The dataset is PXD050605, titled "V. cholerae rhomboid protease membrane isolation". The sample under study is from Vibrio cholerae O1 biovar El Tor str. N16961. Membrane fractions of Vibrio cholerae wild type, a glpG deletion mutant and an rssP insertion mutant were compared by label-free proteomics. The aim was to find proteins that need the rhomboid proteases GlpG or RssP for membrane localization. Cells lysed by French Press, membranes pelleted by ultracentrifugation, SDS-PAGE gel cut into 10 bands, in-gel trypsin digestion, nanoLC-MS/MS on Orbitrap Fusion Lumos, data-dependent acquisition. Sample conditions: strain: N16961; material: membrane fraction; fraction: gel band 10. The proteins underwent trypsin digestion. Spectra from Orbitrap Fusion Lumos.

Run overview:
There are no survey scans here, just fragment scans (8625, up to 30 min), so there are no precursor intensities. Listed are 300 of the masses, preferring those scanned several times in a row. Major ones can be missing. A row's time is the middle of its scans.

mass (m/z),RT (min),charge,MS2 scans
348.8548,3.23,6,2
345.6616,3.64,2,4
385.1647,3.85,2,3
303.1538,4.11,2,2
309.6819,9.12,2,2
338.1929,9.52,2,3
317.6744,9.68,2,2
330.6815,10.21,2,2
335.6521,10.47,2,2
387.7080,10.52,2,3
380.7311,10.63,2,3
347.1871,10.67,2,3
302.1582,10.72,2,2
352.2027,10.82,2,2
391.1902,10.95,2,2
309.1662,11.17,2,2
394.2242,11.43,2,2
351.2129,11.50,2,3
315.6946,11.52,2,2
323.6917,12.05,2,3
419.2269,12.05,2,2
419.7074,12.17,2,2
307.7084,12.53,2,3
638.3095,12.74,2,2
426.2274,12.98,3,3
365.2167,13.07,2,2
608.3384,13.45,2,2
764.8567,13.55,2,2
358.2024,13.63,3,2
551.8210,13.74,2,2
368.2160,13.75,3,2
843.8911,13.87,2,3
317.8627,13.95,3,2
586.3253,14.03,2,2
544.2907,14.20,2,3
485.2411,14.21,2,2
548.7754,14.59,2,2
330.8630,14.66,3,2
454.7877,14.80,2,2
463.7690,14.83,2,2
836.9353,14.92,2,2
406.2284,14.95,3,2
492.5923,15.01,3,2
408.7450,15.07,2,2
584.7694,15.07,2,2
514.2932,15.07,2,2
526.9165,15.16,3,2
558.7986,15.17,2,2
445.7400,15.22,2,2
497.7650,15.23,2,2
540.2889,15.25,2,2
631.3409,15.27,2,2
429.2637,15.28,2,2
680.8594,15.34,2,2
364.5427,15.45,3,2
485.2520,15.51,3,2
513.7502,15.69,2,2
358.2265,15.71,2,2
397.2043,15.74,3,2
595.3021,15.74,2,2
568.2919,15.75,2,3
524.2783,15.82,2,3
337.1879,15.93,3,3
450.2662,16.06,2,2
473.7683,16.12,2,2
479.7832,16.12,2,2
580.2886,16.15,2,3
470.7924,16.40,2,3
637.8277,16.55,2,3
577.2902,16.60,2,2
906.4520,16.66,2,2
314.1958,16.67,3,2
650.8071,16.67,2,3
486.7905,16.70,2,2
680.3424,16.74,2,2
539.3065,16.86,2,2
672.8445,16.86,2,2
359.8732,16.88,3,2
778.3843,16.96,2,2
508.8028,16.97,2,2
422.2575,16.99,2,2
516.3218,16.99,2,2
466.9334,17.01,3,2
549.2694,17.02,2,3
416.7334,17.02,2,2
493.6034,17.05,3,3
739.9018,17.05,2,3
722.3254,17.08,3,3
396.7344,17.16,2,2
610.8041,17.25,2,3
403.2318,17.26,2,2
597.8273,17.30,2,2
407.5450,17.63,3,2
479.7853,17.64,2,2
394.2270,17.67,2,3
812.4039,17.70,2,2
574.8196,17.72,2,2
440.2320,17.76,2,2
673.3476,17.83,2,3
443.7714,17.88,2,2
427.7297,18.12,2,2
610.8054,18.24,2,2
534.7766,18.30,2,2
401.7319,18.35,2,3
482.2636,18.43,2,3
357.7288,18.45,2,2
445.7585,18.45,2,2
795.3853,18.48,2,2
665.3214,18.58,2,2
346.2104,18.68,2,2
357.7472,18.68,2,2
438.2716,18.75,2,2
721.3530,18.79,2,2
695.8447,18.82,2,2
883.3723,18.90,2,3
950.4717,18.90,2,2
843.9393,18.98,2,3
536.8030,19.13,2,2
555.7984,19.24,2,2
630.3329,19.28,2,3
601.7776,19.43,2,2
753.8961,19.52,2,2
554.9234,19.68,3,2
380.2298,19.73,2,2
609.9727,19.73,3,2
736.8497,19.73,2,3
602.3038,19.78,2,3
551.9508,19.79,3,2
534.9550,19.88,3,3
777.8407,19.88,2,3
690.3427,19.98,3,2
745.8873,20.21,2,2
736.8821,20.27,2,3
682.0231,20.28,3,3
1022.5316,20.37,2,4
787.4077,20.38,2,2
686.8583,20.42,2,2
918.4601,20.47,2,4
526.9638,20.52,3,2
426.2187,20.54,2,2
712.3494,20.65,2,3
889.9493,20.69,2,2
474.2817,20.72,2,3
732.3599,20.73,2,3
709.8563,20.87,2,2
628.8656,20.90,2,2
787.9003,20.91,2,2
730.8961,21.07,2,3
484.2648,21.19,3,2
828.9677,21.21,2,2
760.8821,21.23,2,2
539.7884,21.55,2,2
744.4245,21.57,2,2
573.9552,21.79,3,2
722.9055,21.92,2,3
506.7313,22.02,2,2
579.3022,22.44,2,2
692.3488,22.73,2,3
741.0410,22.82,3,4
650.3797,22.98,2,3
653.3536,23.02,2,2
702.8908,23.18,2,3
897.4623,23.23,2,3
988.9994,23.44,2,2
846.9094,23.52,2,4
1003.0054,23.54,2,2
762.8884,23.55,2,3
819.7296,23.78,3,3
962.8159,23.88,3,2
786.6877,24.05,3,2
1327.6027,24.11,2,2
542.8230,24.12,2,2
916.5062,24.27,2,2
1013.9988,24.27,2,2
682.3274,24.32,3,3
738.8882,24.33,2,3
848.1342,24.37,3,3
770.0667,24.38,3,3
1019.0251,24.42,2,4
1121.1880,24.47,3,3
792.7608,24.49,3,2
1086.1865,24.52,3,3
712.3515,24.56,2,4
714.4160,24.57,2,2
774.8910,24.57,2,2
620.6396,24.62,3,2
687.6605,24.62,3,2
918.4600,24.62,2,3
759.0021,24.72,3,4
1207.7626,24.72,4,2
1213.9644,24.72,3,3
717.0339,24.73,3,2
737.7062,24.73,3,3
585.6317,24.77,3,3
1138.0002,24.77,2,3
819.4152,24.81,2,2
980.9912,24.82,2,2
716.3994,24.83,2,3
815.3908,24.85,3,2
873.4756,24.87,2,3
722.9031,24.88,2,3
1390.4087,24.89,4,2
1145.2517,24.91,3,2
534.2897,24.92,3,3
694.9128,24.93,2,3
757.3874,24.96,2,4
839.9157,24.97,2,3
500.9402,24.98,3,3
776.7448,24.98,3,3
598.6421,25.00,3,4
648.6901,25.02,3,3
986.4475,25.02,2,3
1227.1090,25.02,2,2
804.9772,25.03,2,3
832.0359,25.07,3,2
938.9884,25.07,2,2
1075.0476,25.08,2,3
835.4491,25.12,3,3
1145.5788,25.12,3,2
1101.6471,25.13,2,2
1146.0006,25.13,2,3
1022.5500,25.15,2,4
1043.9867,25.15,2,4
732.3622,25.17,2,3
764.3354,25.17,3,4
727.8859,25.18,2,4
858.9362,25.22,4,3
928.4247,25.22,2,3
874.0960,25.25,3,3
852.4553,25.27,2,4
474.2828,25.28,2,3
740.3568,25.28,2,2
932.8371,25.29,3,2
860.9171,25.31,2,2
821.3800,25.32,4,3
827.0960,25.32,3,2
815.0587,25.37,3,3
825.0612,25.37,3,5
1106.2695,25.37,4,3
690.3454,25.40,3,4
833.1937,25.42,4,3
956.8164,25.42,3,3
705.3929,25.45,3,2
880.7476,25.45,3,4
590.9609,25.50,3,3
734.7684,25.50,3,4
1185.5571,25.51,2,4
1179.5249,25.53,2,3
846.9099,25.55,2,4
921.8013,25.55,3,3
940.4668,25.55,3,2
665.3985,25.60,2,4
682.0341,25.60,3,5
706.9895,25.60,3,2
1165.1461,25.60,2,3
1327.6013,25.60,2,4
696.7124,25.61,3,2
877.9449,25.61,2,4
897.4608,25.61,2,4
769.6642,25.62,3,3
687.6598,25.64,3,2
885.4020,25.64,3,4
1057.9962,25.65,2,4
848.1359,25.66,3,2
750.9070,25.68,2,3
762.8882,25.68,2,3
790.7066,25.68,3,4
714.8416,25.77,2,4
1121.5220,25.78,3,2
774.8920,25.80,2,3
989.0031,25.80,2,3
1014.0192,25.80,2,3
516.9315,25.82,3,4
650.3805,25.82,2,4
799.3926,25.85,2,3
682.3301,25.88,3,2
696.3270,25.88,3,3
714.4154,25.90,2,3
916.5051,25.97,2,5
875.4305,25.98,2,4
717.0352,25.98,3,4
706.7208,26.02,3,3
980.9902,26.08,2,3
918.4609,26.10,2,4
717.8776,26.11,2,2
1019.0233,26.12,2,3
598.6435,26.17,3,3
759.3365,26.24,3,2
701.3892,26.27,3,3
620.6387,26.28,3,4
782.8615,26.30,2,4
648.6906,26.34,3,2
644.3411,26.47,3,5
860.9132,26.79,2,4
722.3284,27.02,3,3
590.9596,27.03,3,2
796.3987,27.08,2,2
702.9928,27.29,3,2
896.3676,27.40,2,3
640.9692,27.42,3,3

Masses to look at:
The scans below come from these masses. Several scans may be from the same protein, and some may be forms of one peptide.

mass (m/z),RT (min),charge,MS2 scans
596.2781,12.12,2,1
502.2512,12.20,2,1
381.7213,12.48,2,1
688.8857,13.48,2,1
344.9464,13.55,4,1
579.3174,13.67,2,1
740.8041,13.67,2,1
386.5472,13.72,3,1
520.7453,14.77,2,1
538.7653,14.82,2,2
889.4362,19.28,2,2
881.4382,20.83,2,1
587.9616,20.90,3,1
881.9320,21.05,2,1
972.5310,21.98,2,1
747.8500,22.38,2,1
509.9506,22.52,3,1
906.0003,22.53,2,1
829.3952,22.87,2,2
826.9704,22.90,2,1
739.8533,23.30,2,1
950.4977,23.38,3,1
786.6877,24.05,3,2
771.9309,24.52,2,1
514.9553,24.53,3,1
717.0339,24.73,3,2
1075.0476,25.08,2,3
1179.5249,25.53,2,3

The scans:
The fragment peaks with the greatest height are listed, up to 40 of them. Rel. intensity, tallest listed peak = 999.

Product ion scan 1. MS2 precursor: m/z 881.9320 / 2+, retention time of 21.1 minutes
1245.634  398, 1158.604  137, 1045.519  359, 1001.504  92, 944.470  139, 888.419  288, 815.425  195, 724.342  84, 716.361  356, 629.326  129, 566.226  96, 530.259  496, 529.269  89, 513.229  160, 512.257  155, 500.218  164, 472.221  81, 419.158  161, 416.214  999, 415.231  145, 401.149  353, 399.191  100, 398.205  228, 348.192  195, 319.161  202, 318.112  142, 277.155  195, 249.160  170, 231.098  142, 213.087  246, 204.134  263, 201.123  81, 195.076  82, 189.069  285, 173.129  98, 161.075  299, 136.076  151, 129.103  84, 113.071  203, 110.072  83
Top candidate: GMETVSLTEVSVNPN[+0.9840]GK
Probability: 98%
Protein: Lipoprotein (VC_1895, Q9KQV3)
Assignments: 204.134 -> y2, 319.161 -> y3, 416.214 -> y4, 530.259 -> y5, 629.326 -> y6, 716.361 -> y7, 815.425 -> y8, 944.470 -> y9, 1045.519 -> y10, 1158.604 -> y11, 1245.634 -> y12, 189.069 -> b2, 318.112 -> b3, 419.158 -> b4, 129.103 -> y1-H2O, 398.205 -> y4-H2O, 399.191 -> y4-NH3, 513.229 -> y5-NH3, 401.149 -> b4-H2O, 500.218 -> b5-H2O, 161.075 -> a2, 173.129 -> int. TV-CO, 201.123 -> int. TV, 213.087 -> int. PN[+0.9840], 231.098 -> int. ET

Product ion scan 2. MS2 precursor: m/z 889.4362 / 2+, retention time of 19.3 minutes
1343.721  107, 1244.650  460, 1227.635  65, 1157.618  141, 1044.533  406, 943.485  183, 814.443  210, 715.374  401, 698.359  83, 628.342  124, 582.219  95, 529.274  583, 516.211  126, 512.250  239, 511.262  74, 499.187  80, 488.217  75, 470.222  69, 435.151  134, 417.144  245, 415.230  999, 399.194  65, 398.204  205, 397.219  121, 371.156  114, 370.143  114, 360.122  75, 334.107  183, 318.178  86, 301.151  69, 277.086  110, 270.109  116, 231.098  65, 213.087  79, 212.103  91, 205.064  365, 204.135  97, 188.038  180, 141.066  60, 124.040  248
Top candidate: GM[+15.9949]ETVSLTEVSVNPNGK
Probability: 99%
Protein: Lipoprotein (VC_1895, Q9KQV3)
Assignments: 204.135 -> y2, 318.178 -> y3, 415.230 -> y4, 529.274 -> y5, 628.342 -> y6, 715.374 -> y7, 814.443 -> y8, 943.485 -> y9, 1044.533 -> y10, 1157.618 -> y11, 1244.650 -> y12, 1343.721 -> y13, 205.064 -> b2, 334.107 -> b3, 435.151 -> b4, 301.151 -> y3-NH3, 397.219 -> y4-H2O, 398.204 -> y4-NH3, 512.250 -> y5-NH3, 141.066 -> b2-CH4SO, 270.109 -> b3-CH4SO, 371.156 -> b4-CH4SO, 417.144 -> b4-H2O, 470.222 -> b5-CH4SO, 516.211 -> b5-H2O, 212.103 -> int. NP, 213.087 -> int. ET-H2O, 231.098 -> int. ET, 277.086 -> int. M[+15.9949]E

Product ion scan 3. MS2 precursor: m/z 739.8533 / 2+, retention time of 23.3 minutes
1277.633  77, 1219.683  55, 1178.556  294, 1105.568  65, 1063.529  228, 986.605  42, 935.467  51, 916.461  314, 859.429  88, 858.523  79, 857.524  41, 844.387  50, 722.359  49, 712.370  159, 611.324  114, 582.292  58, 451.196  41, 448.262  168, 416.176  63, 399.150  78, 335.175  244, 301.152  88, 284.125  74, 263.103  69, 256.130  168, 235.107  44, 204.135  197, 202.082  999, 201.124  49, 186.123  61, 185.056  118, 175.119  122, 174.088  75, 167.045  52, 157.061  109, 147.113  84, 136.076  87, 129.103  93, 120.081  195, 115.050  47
Top candidate: SNVDFGFTYLMGK
Probability: 99%
Protein: Long-chain fatty acid transport protein (VC_1043, Q9KT62)
Assignments: 147.113 -> y1, 204.135 -> y2, 335.175 -> y3, 448.262 -> y4, 611.324 -> y5, 712.370 -> y6, 916.461 -> y8, 1063.529 -> y9, 1178.556 -> y10, 1277.633 -> y11, 202.082 -> b2, 301.152 -> b3, 416.176 -> b4, 129.103 -> y1-H2O, 186.123 -> y2-H2O, 185.056 -> b2-NH3, 284.125 -> b3-NH3, 399.150 -> b4-NH3, 174.088 -> a2, 235.107 -> int. DF-CO, 263.103 -> int. DF, 120.081 -> immonium F, 136.076 -> immonium Y

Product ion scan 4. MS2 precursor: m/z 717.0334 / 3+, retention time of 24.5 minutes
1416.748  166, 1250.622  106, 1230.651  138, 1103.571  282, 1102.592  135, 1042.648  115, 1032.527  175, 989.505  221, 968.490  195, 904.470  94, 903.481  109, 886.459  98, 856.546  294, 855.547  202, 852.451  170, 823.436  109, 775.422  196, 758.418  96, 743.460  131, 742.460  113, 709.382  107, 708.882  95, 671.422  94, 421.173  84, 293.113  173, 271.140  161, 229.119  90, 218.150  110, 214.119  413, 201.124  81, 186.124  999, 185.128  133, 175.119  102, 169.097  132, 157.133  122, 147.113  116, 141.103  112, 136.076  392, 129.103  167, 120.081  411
Top candidate: NVGAYEVSVQLHSEVFATAK
Probability: 99%
Protein: Large ribosomal subunit protein bL9 (rplI, Q9KUY9)
Assignments: 147.113 -> y1, 218.150 -> y2, 852.451 -> y8, 989.505 -> y9, 1102.592 -> y10, 1230.651 -> y11, 1416.748 -> y13, 708.882 -> y13++, 758.418 -> y14++, 904.470 -> y16++, 968.490 -> y18++, 214.119 -> b2, 271.140 -> b3, 129.103 -> y1-H2O, 201.124 -> y2-NH3, 186.124 -> a2, 229.119 -> int. EV, 293.113 -> int. YE, 421.173 -> int. GAYE, 120.081 -> immonium F, 136.076 -> immonium Y, 709.382 -> y13++ iso1

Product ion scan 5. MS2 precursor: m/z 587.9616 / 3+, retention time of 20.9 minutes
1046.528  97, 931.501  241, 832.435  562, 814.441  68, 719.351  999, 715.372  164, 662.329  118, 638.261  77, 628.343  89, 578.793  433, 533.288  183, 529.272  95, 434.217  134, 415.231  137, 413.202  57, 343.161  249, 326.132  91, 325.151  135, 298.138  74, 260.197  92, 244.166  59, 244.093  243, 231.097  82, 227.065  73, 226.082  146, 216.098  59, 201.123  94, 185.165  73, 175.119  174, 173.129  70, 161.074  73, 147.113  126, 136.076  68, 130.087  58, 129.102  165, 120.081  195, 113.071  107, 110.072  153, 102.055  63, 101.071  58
Relative to scan 1, this peptide measures about 0.99 Da lighter. Shifted by that mass: that scan's y4 to 415.231, y5 to 529.272, y6 to 628.343, y7 to 715.372, y8 to 814.441.
Top candidate: GMETVSLTEVSVNPNGK
Probability: 90%
Protein: Lipoprotein (VC_1895, Q9KQV3)
Assignments: 147.113 -> y1, 415.231 -> y4, 529.272 -> y5, 628.343 -> y6, 715.372 -> y7, 814.441 -> y8, 129.102 -> y1-H2O, 130.087 -> y1-NH3, 161.074 -> a2, 102.055 -> immonium E

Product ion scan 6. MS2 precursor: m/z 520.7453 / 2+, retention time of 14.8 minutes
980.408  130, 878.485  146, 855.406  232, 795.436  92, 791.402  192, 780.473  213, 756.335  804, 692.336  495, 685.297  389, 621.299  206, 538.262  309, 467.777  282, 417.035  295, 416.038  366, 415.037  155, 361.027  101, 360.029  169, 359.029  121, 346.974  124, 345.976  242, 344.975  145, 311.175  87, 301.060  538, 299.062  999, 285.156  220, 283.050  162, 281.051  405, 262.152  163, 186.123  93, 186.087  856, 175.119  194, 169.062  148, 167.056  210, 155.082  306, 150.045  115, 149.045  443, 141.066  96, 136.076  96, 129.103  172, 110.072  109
Top candidate: ANVAM[+15.9949]FESR
Probability: 99%
Protein: Large ribosomal subunit protein bL9 (rplI, Q9KUY9)
Assignments: 175.119 -> y1, 262.152 -> y2, 538.262 -> y4, 685.297 -> y5, 756.335 -> y6, 855.406 -> y7, 186.087 -> b2, 285.156 -> b3, 621.299 -> y5-CH4SO, 692.336 -> y6-CH4SO, 791.402 -> y7-CH4SO, 169.062 -> b2-NH3

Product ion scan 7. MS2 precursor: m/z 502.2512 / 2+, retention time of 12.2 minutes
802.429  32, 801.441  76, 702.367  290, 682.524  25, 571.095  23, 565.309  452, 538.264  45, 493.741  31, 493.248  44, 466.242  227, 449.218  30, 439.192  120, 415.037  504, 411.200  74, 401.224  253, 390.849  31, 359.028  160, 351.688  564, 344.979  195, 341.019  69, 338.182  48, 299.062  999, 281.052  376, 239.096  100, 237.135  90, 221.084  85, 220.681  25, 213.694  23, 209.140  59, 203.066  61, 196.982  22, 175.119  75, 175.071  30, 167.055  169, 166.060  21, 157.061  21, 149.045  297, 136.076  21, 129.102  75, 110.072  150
Top candidate: SDVHVQYR
Probability: 99%
Protein: Lipoprotein (VC_1895, Q9KQV3)
Assignments: 175.119 -> y1, 338.182 -> y2, 466.242 -> y3, 565.309 -> y4, 702.367 -> y5, 351.688 -> y5++, 801.441 -> y6, 401.224 -> y6++, 203.066 -> b2, 439.192 -> b4, 538.264 -> b5, 449.218 -> y3-NH3, 175.071 -> a2, 411.200 -> a4, 493.248 -> prec-H2O++, 493.741 -> prec-NH3++, 209.140 -> int. VH-CO, 237.135 -> int. VH, 110.072 -> immonium H, 136.076 -> immonium Y

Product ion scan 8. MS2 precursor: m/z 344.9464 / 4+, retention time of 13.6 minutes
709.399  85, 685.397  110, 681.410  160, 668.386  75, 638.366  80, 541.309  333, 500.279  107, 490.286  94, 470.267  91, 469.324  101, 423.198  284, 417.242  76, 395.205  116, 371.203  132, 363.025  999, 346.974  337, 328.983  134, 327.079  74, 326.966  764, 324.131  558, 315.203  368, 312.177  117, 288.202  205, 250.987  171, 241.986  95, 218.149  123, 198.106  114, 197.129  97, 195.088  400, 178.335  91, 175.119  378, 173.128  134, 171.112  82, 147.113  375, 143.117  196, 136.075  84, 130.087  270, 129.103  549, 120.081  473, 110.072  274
Top candidate: GHEVVAVVRDPAK
Probability: 99%
Protein: NAD(P)-binding domain-containing protein (VC_A1054, Q9KKP8)
Assignments: 147.113 -> y1, 218.149 -> y2, 315.203 -> y3, 685.397 -> y6, 195.088 -> b2, 324.131 -> b3, 423.198 -> b4, 129.103 -> y1-H2O, 130.087 -> y1-NH3, 395.205 -> a4, 371.203 -> int. VRD, 110.072 -> immonium H

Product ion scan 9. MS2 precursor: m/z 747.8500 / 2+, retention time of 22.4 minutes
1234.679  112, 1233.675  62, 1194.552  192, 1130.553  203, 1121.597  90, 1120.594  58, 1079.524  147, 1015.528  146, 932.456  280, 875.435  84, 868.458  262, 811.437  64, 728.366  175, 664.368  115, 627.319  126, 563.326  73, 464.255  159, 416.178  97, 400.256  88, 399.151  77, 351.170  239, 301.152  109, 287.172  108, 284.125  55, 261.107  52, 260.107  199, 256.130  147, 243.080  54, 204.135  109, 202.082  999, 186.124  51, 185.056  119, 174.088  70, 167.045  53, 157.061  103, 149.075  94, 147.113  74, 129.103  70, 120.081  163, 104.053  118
Relative to scan 3, this peptide measures about 15.99 Da heavier. Recurring here: that scan's b2, b3, b4, y1 and y2. Moved by the same mass: scan 3's y3 to 351.170, y4 to 464.255, y5 to 627.319, y6 to 728.366, y8 to 932.456.
Top candidate: SNVDFGFTYLM[+15.9949]GK
Probability: 99%
Protein: Long-chain fatty acid transport protein (VC_1043, Q9KT62)
Assignments: 147.113 -> y1, 204.135 -> y2, 351.170 -> y3, 464.255 -> y4, 627.319 -> y5, 728.366 -> y6, 875.435 -> y7, 932.456 -> y8, 1079.524 -> y9, 1194.552 -> y10, 202.082 -> b2, 301.152 -> b3, 416.178 -> b4, 129.103 -> y1-H2O, 186.124 -> y2-H2O, 287.172 -> y3-CH4SO, 400.256 -> y4-CH4SO, 664.368 -> y6-CH4SO, 811.437 -> y7-CH4SO, 868.458 -> y8-CH4SO, 1015.528 -> y9-CH4SO, 1130.553 -> y10-CH4SO, 185.056 -> b2-NH3, 284.125 -> b3-NH3, 399.151 -> b4-NH3, 174.088 -> a2, 104.053 -> immonium M, 120.081 -> immonium F

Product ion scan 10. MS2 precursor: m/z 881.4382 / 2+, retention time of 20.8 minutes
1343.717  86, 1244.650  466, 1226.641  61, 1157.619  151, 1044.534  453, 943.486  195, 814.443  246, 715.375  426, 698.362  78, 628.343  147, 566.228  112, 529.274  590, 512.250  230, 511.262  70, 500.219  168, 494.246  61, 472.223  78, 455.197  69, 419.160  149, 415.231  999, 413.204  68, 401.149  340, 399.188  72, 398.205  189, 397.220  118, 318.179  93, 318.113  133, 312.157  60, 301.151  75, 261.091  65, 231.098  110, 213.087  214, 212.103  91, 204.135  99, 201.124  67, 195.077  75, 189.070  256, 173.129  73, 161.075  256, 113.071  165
Same neutral mass as scan 5, in a different charge state and at about the same time. Shared peaks include scan 5's y4, y5, y6, y7 and y8.
Top candidate: GMETVSLTEVSVNPNGK
Probability: 99%
Protein: Lipoprotein (VC_1895, Q9KQV3)
Assignments: 204.135 -> y2, 318.179 -> y3, 415.231 -> y4, 529.274 -> y5, 628.343 -> y6, 715.375 -> y7, 814.443 -> y8, 943.486 -> y9, 1044.534 -> y10, 1157.619 -> y11, 1244.650 -> y12, 1343.717 -> y13, 189.070 -> b2, 318.113 -> b3, 419.160 -> b4, 301.151 -> y3-NH3, 397.220 -> y4-H2O, 398.205 -> y4-NH3, 512.250 -> y5-NH3, 1226.641 -> y12-H2O, 401.149 -> b4-H2O, 500.219 -> b5-H2O, 161.075 -> a2, 173.129 -> int. TV-CO, 201.124 -> int. TV, 212.103 -> int. NP, 213.087 -> int. ET-H2O, 231.098 -> int. ET, 261.091 -> int. ME

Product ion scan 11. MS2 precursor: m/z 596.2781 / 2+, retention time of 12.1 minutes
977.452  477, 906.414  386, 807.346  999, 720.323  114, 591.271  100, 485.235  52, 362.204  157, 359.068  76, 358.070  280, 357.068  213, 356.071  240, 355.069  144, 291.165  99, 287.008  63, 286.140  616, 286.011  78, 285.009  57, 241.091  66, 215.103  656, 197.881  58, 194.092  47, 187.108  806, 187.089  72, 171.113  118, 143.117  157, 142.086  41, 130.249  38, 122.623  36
Top candidate: DVAVSENDAGSK
Probability: 99%
Protein: Long-chain fatty acid transport protein (VC_1043, Q9KT62)
Assignments: 291.165 -> y3, 362.204 -> y4, 591.271 -> y6, 720.323 -> y7, 807.346 -> y8, 906.414 -> y9, 977.452 -> y10, 215.103 -> b2, 286.140 -> b3, 187.108 -> a2, 143.117 -> int. VA-CO, 171.113 -> int. VA

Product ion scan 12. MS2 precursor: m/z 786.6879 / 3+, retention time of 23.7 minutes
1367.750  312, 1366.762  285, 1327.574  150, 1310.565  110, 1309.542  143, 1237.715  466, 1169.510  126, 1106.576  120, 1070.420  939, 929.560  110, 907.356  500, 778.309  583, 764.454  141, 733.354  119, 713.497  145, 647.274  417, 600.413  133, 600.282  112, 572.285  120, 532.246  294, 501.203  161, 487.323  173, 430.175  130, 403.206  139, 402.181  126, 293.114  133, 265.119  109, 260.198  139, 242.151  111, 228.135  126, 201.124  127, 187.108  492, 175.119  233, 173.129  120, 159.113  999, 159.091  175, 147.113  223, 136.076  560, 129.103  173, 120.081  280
Top candidate: ADGWAVGFNLGTVYEMDENNR
Probability: 99%
Protein: Long-chain fatty acid transport protein (VC_1043, Q9KT62)
Assignments: 175.119 -> y1, 403.206 -> y3, 532.246 -> y4, 647.274 -> y5, 778.309 -> y6, 907.356 -> y7, 1070.420 -> y8, 1169.510 -> y9, 1327.574 -> y11, 430.175 -> b4, 501.203 -> b5, 600.282 -> b6, 1309.542 -> y11-H2O, 402.181 -> a4, 572.285 -> a6, 173.129 -> int. TV-CO, 201.124 -> int. TV, 228.135 -> int. NL, 265.119 -> int. YE-CO, 293.114 -> int. YE, 120.081 -> immonium F, 136.076 -> immonium Y, 159.091 -> immonium W

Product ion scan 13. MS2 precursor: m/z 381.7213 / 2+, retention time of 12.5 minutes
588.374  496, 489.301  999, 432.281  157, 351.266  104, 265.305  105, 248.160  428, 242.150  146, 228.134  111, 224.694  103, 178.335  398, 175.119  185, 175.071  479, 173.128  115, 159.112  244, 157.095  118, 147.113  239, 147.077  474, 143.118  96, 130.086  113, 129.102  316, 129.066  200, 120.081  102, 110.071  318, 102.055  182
Top candidate: SSVGALTK
Probability: 99%
Protein: Long-chain fatty acid transport protein (VC_1043, Q9KT62)
Assignments: 147.113 -> y1, 248.160 -> y2, 432.281 -> y4, 489.301 -> y5, 588.374 -> y6, 175.071 -> b2, 129.102 -> y1-H2O, 130.086 -> y1-NH3, 147.077 -> a2, 129.066 -> int. GA, 228.134 -> int. VGA, 242.150 -> int. GAL

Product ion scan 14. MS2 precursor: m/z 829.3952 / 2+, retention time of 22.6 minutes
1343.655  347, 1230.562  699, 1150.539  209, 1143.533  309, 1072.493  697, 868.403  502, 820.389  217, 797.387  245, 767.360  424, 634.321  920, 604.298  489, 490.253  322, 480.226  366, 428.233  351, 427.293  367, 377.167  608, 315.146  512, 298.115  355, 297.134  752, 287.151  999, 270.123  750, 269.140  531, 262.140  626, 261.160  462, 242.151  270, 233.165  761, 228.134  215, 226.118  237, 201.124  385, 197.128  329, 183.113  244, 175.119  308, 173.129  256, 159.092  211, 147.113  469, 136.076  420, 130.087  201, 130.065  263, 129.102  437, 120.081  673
Top candidate: QWLSAGFTYNIDDK
Probability: 99%
Protein: Long-chain fatty acid transport protein (VC_1043, Q9KT62)
Assignments: 147.113 -> y1, 262.140 -> y2, 377.167 -> y3, 490.253 -> y4, 604.298 -> y5, 767.360 -> y6, 868.403 -> y7, 1072.493 -> y9, 1143.533 -> y10, 1230.562 -> y11, 1343.655 -> y12, 315.146 -> b2, 428.233 -> b3, 129.102 -> y1-H2O, 130.087 -> y1-NH3, 297.134 -> b2-H2O, 298.115 -> b2-NH3, 1150.539 -> b10-H2O, 287.151 -> a2, 820.389 -> prec-H2O++, 173.129 -> int. LS-CO, 183.113 -> int. LS-H2O, 201.124 -> int. LS, 228.134 -> int. NI, 120.081 -> immonium F, 136.076 -> immonium Y, 159.092 -> immonium W

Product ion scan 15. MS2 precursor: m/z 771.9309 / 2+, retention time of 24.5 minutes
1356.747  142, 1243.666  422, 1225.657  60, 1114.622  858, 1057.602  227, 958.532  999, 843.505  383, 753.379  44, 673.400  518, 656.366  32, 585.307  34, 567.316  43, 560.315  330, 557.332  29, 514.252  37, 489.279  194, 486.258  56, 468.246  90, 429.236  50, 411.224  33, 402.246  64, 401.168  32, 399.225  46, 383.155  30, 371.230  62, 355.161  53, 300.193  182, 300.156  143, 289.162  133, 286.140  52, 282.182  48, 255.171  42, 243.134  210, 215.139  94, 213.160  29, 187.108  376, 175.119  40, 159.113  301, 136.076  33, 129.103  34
Top candidate: SVLEGVDAVIASIGGR
Probability: 99%
Protein: NAD(P)-binding domain-containing protein (VC_A1054, Q9KKP8)
Assignments: 175.119 -> y1, 289.162 -> y3, 402.246 -> y4, 489.279 -> y5, 560.315 -> y6, 673.400 -> y7, 843.505 -> y9, 958.532 -> y10, 1057.602 -> y11, 1114.622 -> y12, 1243.666 -> y13, 1356.747 -> y14, 187.108 -> b2, 300.193 -> b3, 429.236 -> b4, 486.258 -> b5, 1225.657 -> y13-H2O, 282.182 -> b3-H2O, 411.224 -> b4-H2O, 468.246 -> b5-H2O, 567.316 -> b6-H2O, 753.379 -> b8-H2O, 159.113 -> a2, 213.160 -> int. VL, 215.139 -> int. LE-CO, 243.134 -> int. LE, 286.140 -> int. EGV, 300.156 -> int. LEG, 371.230 -> int. VIAS, 399.225 -> int. VLEG, 401.168 -> int. EGVD

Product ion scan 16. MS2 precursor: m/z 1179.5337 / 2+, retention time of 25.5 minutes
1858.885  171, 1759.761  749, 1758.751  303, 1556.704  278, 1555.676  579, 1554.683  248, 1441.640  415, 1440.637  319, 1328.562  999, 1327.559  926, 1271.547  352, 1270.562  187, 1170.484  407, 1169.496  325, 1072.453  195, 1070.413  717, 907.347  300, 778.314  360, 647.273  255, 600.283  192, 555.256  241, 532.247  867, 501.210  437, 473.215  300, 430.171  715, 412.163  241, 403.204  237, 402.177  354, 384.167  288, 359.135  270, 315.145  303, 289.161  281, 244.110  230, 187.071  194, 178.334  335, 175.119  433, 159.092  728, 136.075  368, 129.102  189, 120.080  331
Same neutral mass as scan 12, at another charge, but 2 min later. The peaks in common include that scan's y3, y4, y5, y6, y7, y8, y9 and y11.
Top candidate: ADGWAVGFNLGTVYEMDENNR
Probability: 90%
Protein: Long-chain fatty acid transport protein (VC_1043, Q9KT62)
Assignments: 175.119 -> y1, 289.161 -> y2, 403.204 -> y3, 532.247 -> y4, 647.273 -> y5, 778.314 -> y6, 907.347 -> y7, 1070.413 -> y8, 1169.496 -> y9, 1327.559 -> y11, 1440.637 -> y12, 1554.683 -> y13, 1758.751 -> y15, 187.071 -> b2, 430.171 -> b4, 501.210 -> b5, 600.283 -> b6, 412.163 -> b4-H2O, 402.177 -> a4, 473.215 -> a5, 244.110 -> int. GW, 315.145 -> int. GWA, 359.135 -> int. DGW, 120.080 -> immonium F, 136.075 -> immonium Y, 159.092 -> immonium W, 1328.562 -> y11 iso1, 1441.640 -> y12 iso1

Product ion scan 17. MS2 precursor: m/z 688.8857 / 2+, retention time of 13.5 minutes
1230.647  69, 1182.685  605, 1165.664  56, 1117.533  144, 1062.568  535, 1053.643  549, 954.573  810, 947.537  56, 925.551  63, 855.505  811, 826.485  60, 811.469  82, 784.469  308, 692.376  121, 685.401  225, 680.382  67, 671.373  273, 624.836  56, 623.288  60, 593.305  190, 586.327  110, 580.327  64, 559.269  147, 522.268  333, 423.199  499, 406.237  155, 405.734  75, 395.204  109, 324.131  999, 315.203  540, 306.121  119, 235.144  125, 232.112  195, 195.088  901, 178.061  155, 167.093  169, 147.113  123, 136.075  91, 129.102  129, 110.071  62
Same neutral mass as scan 8, in a different charge state and at about the same time. The peaks in common include that scan's b2, b3, b4, y1, y3 and y6.
Top candidate: GHEVVAVVRDPAK
Probability: 99%
Protein: NAD(P)-binding domain-containing protein (VC_A1054, Q9KKP8)
Assignments: 147.113 -> y1, 315.203 -> y3, 586.327 -> y5, 685.401 -> y6, 784.469 -> y7, 855.505 -> y8, 954.573 -> y9, 1053.643 -> y10, 1182.685 -> y11, 195.088 -> b2, 324.131 -> b3, 423.199 -> b4, 522.268 -> b5, 593.305 -> b6, 692.376 -> b7, 947.537 -> b9, 1062.568 -> b10, 129.102 -> y1-H2O, 1165.664 -> y11-NH3, 306.121 -> b3-H2O, 167.093 -> a2, 395.204 -> a4, 110.071 -> immonium H

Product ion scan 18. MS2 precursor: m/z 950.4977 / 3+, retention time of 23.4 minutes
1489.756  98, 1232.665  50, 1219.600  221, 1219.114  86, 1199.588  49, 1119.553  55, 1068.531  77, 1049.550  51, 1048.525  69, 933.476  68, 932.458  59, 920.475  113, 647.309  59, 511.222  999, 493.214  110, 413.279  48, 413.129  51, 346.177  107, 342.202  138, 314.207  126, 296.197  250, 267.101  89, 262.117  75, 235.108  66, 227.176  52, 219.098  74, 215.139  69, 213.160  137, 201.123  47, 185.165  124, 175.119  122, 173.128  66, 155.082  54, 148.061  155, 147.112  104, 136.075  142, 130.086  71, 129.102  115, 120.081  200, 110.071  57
Top candidate: LVTVPGFPEEYKGEALAQGEALEVFR
Probability: 90%
Protein: NAD(P)-binding domain-containing protein (VC_A1054, Q9KKP8)
Assignments: 175.119 -> y1, 920.475 -> y8, 1048.525 -> y9, 1232.665 -> y11, 1489.756 -> y14, 1068.531 -> y19++, 1219.114 -> y22++, 213.160 -> b2, 314.207 -> b3, 413.279 -> b4, 296.197 -> b3-H2O, 185.165 -> a2, 342.202 -> int. LEV, 120.081 -> immonium F, 136.075 -> immonium Y

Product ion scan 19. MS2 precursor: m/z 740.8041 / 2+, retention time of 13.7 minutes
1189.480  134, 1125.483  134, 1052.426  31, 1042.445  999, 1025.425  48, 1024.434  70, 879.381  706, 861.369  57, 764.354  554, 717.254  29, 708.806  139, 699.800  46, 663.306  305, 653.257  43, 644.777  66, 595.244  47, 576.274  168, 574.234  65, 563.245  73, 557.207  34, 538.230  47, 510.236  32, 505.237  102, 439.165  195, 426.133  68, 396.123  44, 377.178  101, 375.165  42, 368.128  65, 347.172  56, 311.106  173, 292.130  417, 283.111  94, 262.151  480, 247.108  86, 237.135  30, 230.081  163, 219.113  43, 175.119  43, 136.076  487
Top candidate: AGYM[+15.9949]YDTSAQDSR
Probability: 99%
Protein: Long-chain fatty acid transport protein (VC_1043, Q9KT62)
Assignments: 175.119 -> y1, 262.151 -> y2, 377.178 -> y3, 505.237 -> y4, 576.274 -> y5, 663.306 -> y6, 764.354 -> y7, 879.381 -> y8, 1042.445 -> y9, 1189.480 -> y10, 595.244 -> y10++, 292.130 -> b3, 439.165 -> b4, 717.254 -> b6, 861.369 -> y8-H2O, 1024.434 -> y9-H2O, 1025.425 -> y9-NH3, 1125.483 -> y10-CH4SO, 563.245 -> y10-CH4SO++, 375.165 -> b4-CH4SO, 538.230 -> b5-CH4SO, 653.257 -> b6-CH4SO, 708.806 -> prec-CH4SO++, 283.111 -> int. YM[+15.9949]-CO, 311.106 -> int. YM[+15.9949], 368.128 -> int. GYM[+15.9949], 426.133 -> int. M[+15.9949]YD, 136.076 -> immonium Y

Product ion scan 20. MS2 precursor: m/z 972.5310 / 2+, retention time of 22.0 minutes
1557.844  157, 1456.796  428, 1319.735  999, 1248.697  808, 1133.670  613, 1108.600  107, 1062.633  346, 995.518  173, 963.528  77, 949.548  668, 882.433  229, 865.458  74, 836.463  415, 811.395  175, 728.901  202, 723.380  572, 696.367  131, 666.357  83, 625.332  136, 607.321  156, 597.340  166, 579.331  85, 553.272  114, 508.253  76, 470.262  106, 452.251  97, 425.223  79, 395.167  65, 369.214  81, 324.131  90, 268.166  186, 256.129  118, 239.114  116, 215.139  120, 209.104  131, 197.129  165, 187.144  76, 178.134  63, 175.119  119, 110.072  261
Top candidate: LTATTHADAILLGLQYSR
Probability: 99%
Protein: Long-chain fatty acid transport protein (VC_1043, Q9KT62)
Assignments: 175.119 -> y1, 553.272 -> y4, 666.357 -> y5, 723.380 -> y6, 836.463 -> y7, 949.548 -> y8, 1062.633 -> y9, 1133.670 -> y10, 1248.697 -> y11, 1319.735 -> y12, 1456.796 -> y13, 728.901 -> y13++, 1557.844 -> y14, 215.139 -> b2, 625.332 -> b6, 696.367 -> b7, 811.395 -> b8, 882.433 -> b9, 995.518 -> b10, 1108.600 -> b11, 197.129 -> b2-H2O, 268.166 -> b3-H2O, 369.214 -> b4-H2O, 470.262 -> b5-H2O, 607.321 -> b6-H2O, 187.144 -> a2, 597.340 -> a6, 963.528 -> prec-H2O++, 209.104 -> int. HA, 239.114 -> int. TH, 324.131 -> int. HAD, 395.167 -> int. HADA, 110.072 -> immonium H

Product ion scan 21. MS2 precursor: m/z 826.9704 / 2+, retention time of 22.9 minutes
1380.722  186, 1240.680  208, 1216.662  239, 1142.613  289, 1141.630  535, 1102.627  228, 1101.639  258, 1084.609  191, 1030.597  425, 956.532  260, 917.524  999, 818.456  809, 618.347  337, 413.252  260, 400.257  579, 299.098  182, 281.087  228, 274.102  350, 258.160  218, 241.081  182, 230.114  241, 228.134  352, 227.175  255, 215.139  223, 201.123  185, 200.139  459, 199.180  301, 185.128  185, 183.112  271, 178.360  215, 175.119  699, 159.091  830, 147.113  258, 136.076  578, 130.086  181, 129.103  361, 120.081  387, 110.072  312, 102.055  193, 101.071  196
Top candidate: LLWVGGAGSLEVAPGVK
Probability: 90%
Protein: NAD(P)-binding domain-containing protein (VC_A1054, Q9KKP8)
Assignments: 147.113 -> y1, 400.257 -> y4, 956.532 -> y10, 1084.609 -> y12, 1141.630 -> y13, 1240.680 -> y14, 227.175 -> b2, 413.252 -> b3, 129.103 -> y1-H2O, 130.086 -> y1-NH3, 199.180 -> a2, 818.456 -> prec-NH3++, 102.055 -> immonium E, 159.091 -> immonium W

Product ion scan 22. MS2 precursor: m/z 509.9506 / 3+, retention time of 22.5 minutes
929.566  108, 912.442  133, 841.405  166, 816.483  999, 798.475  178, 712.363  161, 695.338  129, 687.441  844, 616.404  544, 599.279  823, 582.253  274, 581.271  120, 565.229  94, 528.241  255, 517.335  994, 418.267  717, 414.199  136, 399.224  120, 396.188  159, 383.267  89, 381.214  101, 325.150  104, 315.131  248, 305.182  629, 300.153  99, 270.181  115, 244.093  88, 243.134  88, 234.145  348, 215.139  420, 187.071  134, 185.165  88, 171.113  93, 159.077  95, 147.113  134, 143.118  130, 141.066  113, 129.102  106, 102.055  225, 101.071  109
Top candidate: ADQVNALEAVVIASK
Probability: 99%
Protein: Large ribosomal subunit protein bL9 (rplI, Q9KUY9)
Assignments: 147.113 -> y1, 234.145 -> y2, 305.182 -> y3, 418.267 -> y4, 517.335 -> y5, 616.404 -> y6, 687.441 -> y7, 816.483 -> y8, 929.566 -> y9, 187.071 -> b2, 315.131 -> b3, 414.199 -> b4, 528.241 -> b5, 599.279 -> b6, 712.363 -> b7, 841.405 -> b8, 912.442 -> b9, 129.102 -> y1-H2O, 798.475 -> y8-H2O, 396.188 -> b4-H2O, 581.271 -> b6-H2O, 582.253 -> b6-NH3, 695.338 -> b7-NH3, 159.077 -> a2, 143.118 -> int. AV-CO, 171.113 -> int. AV, 215.139 -> int. LE-CO, 243.134 -> int. LE, 244.093 -> int. DQ, 270.181 -> int. AVV, 300.153 -> int. EAV, 383.267 -> int. AVVI, 399.224 -> int. EAVV, 101.071 -> immonium Q, 102.055 -> immonium E

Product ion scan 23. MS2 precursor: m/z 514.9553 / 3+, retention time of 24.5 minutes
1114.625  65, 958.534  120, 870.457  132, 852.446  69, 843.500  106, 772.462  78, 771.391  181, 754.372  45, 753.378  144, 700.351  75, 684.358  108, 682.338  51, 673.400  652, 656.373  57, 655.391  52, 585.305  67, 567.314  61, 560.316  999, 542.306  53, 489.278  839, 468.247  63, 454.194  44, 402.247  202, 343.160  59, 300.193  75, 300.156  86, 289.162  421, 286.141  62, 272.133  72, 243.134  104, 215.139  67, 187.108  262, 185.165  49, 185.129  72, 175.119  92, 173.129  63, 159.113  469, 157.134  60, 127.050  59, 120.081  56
Same neutral mass as scan 15, in a different charge state and at about the same time. Shared peaks include scan 15's y3, y4, y5, y6, y7, y9, y10 and y12.
Top candidate: SVLEGVDAVIASIGGR
Probability: 99%
Protein: NAD(P)-binding domain-containing protein (VC_A1054, Q9KKP8)
Assignments: 175.119 -> y1, 289.162 -> y3, 402.247 -> y4, 489.278 -> y5, 560.316 -> y6, 673.400 -> y7, 772.462 -> y8, 843.500 -> y9, 958.534 -> y10, 1114.625 -> y12, 187.108 -> b2, 300.193 -> b3, 700.351 -> b7, 771.391 -> b8, 870.457 -> b9, 272.133 -> y3-NH3, 542.306 -> y6-H2O, 655.391 -> y7-H2O, 656.373 -> y7-NH3, 468.247 -> b5-H2O, 567.314 -> b6-H2O, 682.338 -> b7-H2O, 753.378 -> b8-H2O, 852.446 -> b9-H2O, 159.113 -> a2, 157.134 -> int. IA-CO, 185.129 -> int. IA, 215.139 -> int. LE-CO, 243.134 -> int. LE, 286.141 -> int. EGV, 300.156 -> int. LEG, 343.160 -> int. GVDA

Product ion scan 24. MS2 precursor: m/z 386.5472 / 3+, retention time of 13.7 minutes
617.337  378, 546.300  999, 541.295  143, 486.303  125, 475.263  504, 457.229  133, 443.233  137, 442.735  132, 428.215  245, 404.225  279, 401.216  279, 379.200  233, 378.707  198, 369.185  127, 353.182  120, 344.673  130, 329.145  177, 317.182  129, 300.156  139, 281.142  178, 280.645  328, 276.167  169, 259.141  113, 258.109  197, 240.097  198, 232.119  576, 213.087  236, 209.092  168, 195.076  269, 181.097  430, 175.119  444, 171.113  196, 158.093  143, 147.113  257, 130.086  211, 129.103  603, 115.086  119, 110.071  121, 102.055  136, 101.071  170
Top candidate: VAEQLAAAQTR
Probability: 99%
Protein: Large ribosomal subunit protein bL9 (rplI, Q9KUY9)
Assignments: 175.119 -> y1, 276.167 -> y2, 404.225 -> y3, 475.263 -> y4, 546.300 -> y5, 617.337 -> y6, 171.113 -> b2, 300.156 -> b3, 428.215 -> b4, 541.295 -> b5, 158.093 -> y1-NH3, 259.141 -> y2-NH3, 329.145 -> int. AEQ, 101.071 -> immonium Q, 102.055 -> immonium E

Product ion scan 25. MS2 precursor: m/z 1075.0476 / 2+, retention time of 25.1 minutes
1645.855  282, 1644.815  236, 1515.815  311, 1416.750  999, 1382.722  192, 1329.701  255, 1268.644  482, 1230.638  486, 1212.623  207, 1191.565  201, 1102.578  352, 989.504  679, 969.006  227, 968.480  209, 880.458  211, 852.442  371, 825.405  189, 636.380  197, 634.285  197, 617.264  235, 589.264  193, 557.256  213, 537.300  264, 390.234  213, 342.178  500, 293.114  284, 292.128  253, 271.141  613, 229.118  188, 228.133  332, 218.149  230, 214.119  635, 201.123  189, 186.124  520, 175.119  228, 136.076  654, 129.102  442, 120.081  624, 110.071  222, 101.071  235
Same neutral mass as scan 4, in a different charge state. The peaks in common include scan 4's b3, y2, y8, y9, y10, y11, y13 and y18++.
Top candidate: NVGAYEVSVQLHSEVFATAK
Probability: 99%
Protein: Large ribosomal subunit protein bL9 (rplI, Q9KUY9)
Assignments: 218.149 -> y2, 390.234 -> y4, 537.300 -> y5, 636.380 -> y6, 852.442 -> y8, 989.504 -> y9, 1102.578 -> y10, 1230.638 -> y11, 1329.701 -> y12, 1416.750 -> y13, 1515.815 -> y14, 968.480 -> y18++, 214.119 -> b2, 271.141 -> b3, 342.178 -> b4, 634.285 -> b6, 129.102 -> y1-H2O, 201.123 -> y2-NH3, 1212.623 -> y11-H2O, 617.264 -> b6-NH3, 186.124 -> a2, 228.133 -> int. VQ, 229.118 -> int. EV, 292.128 -> int. GAY, 293.114 -> int. YE, 101.071 -> immonium Q, 110.071 -> immonium H, 120.081 -> immonium F, 136.076 -> immonium Y

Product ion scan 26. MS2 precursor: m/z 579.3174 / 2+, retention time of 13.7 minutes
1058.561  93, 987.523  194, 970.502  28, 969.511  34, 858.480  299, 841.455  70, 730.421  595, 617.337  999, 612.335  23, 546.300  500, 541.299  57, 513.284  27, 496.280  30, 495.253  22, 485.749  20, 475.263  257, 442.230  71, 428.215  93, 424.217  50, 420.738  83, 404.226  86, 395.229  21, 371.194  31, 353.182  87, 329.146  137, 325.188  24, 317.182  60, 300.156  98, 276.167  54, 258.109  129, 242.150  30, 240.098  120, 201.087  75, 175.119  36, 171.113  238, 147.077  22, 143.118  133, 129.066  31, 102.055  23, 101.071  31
Same neutral mass as scan 24, at another charge and at about the same time. The peaks in common include that scan's b4, b5, y1, y2, y3, y4, y5 and y6.
Top candidate: VAEQLAAAQTR
Probability: 99%
Protein: Large ribosomal subunit protein bL9 (rplI, Q9KUY9)
Assignments: 175.119 -> y1, 276.167 -> y2, 404.226 -> y3, 475.263 -> y4, 546.300 -> y5, 617.337 -> y6, 730.421 -> y7, 858.480 -> y8, 987.523 -> y9, 1058.561 -> y10, 171.113 -> b2, 300.156 -> b3, 428.215 -> b4, 541.299 -> b5, 612.335 -> b6, 841.455 -> y8-NH3, 420.738 -> y8-H2O++, 969.511 -> y9-H2O, 970.502 -> y9-NH3, 485.749 -> y9-NH3++, 143.118 -> a2, 201.087 -> int. AE, 240.098 -> int. EQ-H2O, 242.150 -> int. QL, 258.109 -> int. EQ, 329.146 -> int. AEQ, 353.182 -> int. EQL-H2O, 371.194 -> int. EQL, 442.230 -> int. AEQL, 101.071 -> immonium Q, 102.055 -> immonium E

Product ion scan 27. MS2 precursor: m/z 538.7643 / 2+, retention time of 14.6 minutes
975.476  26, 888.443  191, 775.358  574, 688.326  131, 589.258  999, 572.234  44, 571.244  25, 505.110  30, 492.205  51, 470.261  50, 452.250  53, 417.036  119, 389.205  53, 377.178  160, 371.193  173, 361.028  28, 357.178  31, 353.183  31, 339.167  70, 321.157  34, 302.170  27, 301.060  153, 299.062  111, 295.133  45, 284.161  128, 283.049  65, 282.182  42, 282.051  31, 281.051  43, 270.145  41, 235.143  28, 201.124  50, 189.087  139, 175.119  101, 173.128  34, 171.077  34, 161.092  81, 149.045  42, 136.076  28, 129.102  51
Top candidate: TSISVPDSDR
Probability: 99%
Protein: Long-chain fatty acid transport protein (VC_1043, Q9KT62)
Assignments: 175.119 -> y1, 377.178 -> y3, 492.205 -> y4, 589.258 -> y5, 295.133 -> y5++, 688.326 -> y6, 775.358 -> y7, 888.443 -> y8, 975.476 -> y9, 189.087 -> b2, 302.170 -> b3, 389.205 -> b4, 571.244 -> y5-H2O, 572.234 -> y5-NH3, 171.077 -> b2-H2O, 284.161 -> b3-H2O, 371.193 -> b4-H2O, 470.261 -> b5-H2O, 161.092 -> a2, 173.128 -> int. SI-CO, 201.124 -> int. SI

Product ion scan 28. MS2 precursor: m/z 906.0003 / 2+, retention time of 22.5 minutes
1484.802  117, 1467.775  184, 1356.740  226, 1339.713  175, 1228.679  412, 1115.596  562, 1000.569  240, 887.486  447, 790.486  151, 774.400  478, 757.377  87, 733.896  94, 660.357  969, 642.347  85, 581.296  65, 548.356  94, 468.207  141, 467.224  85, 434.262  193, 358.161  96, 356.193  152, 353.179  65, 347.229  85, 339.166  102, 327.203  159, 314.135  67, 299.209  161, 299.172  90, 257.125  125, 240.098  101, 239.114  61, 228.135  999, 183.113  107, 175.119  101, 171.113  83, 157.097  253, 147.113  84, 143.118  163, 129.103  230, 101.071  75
Top candidate: GVAVQQLDILNPESSLK
Probability: 99%
Protein: NAD(P)-binding domain-containing protein (VC_A1054, Q9KKP8)
Assignments: 147.113 -> y1, 347.229 -> y3, 434.262 -> y4, 660.357 -> y6, 774.400 -> y7, 887.486 -> y8, 1000.569 -> y9, 1115.596 -> y10, 1228.679 -> y11, 1356.740 -> y12, 1484.802 -> y13, 157.097 -> b2, 228.135 -> b3, 327.203 -> b4, 642.347 -> y6-H2O, 757.377 -> y7-NH3, 1339.713 -> y12-NH3, 1467.775 -> y13-NH3, 733.896 -> y13-H2O++, 129.103 -> a2, 299.209 -> a4, 143.118 -> int. VA-CO, 171.113 -> int. VA, 257.125 -> int. QQ, 299.172 -> int. AVQ, 314.135 -> int. PES, 356.193 -> int. VQQ, 101.071 -> immonium Q

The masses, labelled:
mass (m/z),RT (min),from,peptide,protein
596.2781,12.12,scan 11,DVAVSENDAGSK,Long-chain fatty acid transport protein (Q9KT62)
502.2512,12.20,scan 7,SDVHVQYR,Lipoprotein (Q9KQV3)
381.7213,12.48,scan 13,SSVGALTK,Long-chain fatty acid transport protein (Q9KT62)
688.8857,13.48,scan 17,GHEVVAVVRDPAK,NAD(P)-binding domain-containing protein (Q9KKP8)
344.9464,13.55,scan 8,GHEVVAVVRDPAK,NAD(P)-binding domain-containing protein (Q9KKP8)
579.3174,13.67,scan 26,VAEQLAAAQTR,rplI
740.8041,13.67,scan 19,AGYM[+15.9949]YDTSAQDSR,Long-chain fatty acid transport protein (Q9KT62)
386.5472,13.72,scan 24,VAEQLAAAQTR,rplI
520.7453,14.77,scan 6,ANVAM[+15.9949]FESR,rplI
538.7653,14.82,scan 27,TSISVPDSDR,Long-chain fatty acid transport protein (Q9KT62)
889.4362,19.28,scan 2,GM[+15.9949]ETVSLTEVSVNPNGK,Lipoprotein (Q9KQV3)
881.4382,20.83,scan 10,GMETVSLTEVSVNPNGK,Lipoprotein (Q9KQV3)
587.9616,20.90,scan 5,GMETVSLTEVSVNPNGK,Lipoprotein (Q9KQV3)
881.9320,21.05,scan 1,GMETVSLTEVSVNPN[+0.9840]GK,Lipoprotein (Q9KQV3)
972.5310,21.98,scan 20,LTATTHADAILLGLQYSR,Long-chain fatty acid transport protein (Q9KT62)
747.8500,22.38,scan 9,SNVDFGFTYLM[+15.9949]GK,Long-chain fatty acid transport protein (Q9KT62)
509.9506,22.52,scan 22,ADQVNALEAVVIASK,rplI
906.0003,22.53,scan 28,GVAVQQLDILNPESSLK,NAD(P)-binding domain-containing protein (Q9KKP8)
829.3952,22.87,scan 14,QWLSAGFTYNIDDK,Long-chain fatty acid transport protein (Q9KT62)
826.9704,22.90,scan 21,LLWVGGAGSLEVAPGVK,NAD(P)-binding domain-containing protein (Q9KKP8)
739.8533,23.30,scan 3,SNVDFGFTYLMGK,Long-chain fatty acid transport protein (Q9KT62)
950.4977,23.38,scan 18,LVTVPGFPEEYKGEALAQGEALEVFR,NAD(P)-binding domain-containing protein (Q9KKP8)
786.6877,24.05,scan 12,ADGWAVGFNLGTVYEMDENNR,Long-chain fatty acid transport protein (Q9KT62)
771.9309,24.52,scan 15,SVLEGVDAVIASIGGR,NAD(P)-binding domain-containing protein (Q9KKP8)
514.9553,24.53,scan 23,SVLEGVDAVIASIGGR,NAD(P)-binding domain-containing protein (Q9KKP8)
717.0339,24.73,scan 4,NVGAYEVSVQLHSEVFATAK,rplI
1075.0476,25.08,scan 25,NVGAYEVSVQLHSEVFATAK,rplI
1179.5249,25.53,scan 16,ADGWAVGFNLGTVYEMDENNR,Long-chain fatty acid transport protein (Q9KT62)

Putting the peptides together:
- Scans 1, 2, 5, 7 and 10: 2 peptides of Lipoprotein (VC_1895, Q9KQV3). These scans cover residues 70-77 and 102-118 of its 129 residues.
- Scans 3, 9, 11, 12, 13, 14, 16, 19, 20 and 27: 8 peptides of Long-chain fatty acid transport protein (VC_1043, Q9KT62). These scans cover residues 220-240, 309-316 and 347-426 of its 428 residues.
- Scans 4, 6, 22, 24, 25 and 26: 4 peptides of Large ribosomal subunit protein bL9 (rplI, Q9KUY9). These scans cover residues 42-50, 58-83 and 124-143 of its 149 residues.
- Scans 8, 15, 17, 18, 21, 23 and 28: 5 peptides of NAD(P)-binding domain-containing protein (VC_A1054, Q9KKP8). These scans cover residues 24-36, 41-73 and 100-142 of its 212 residues.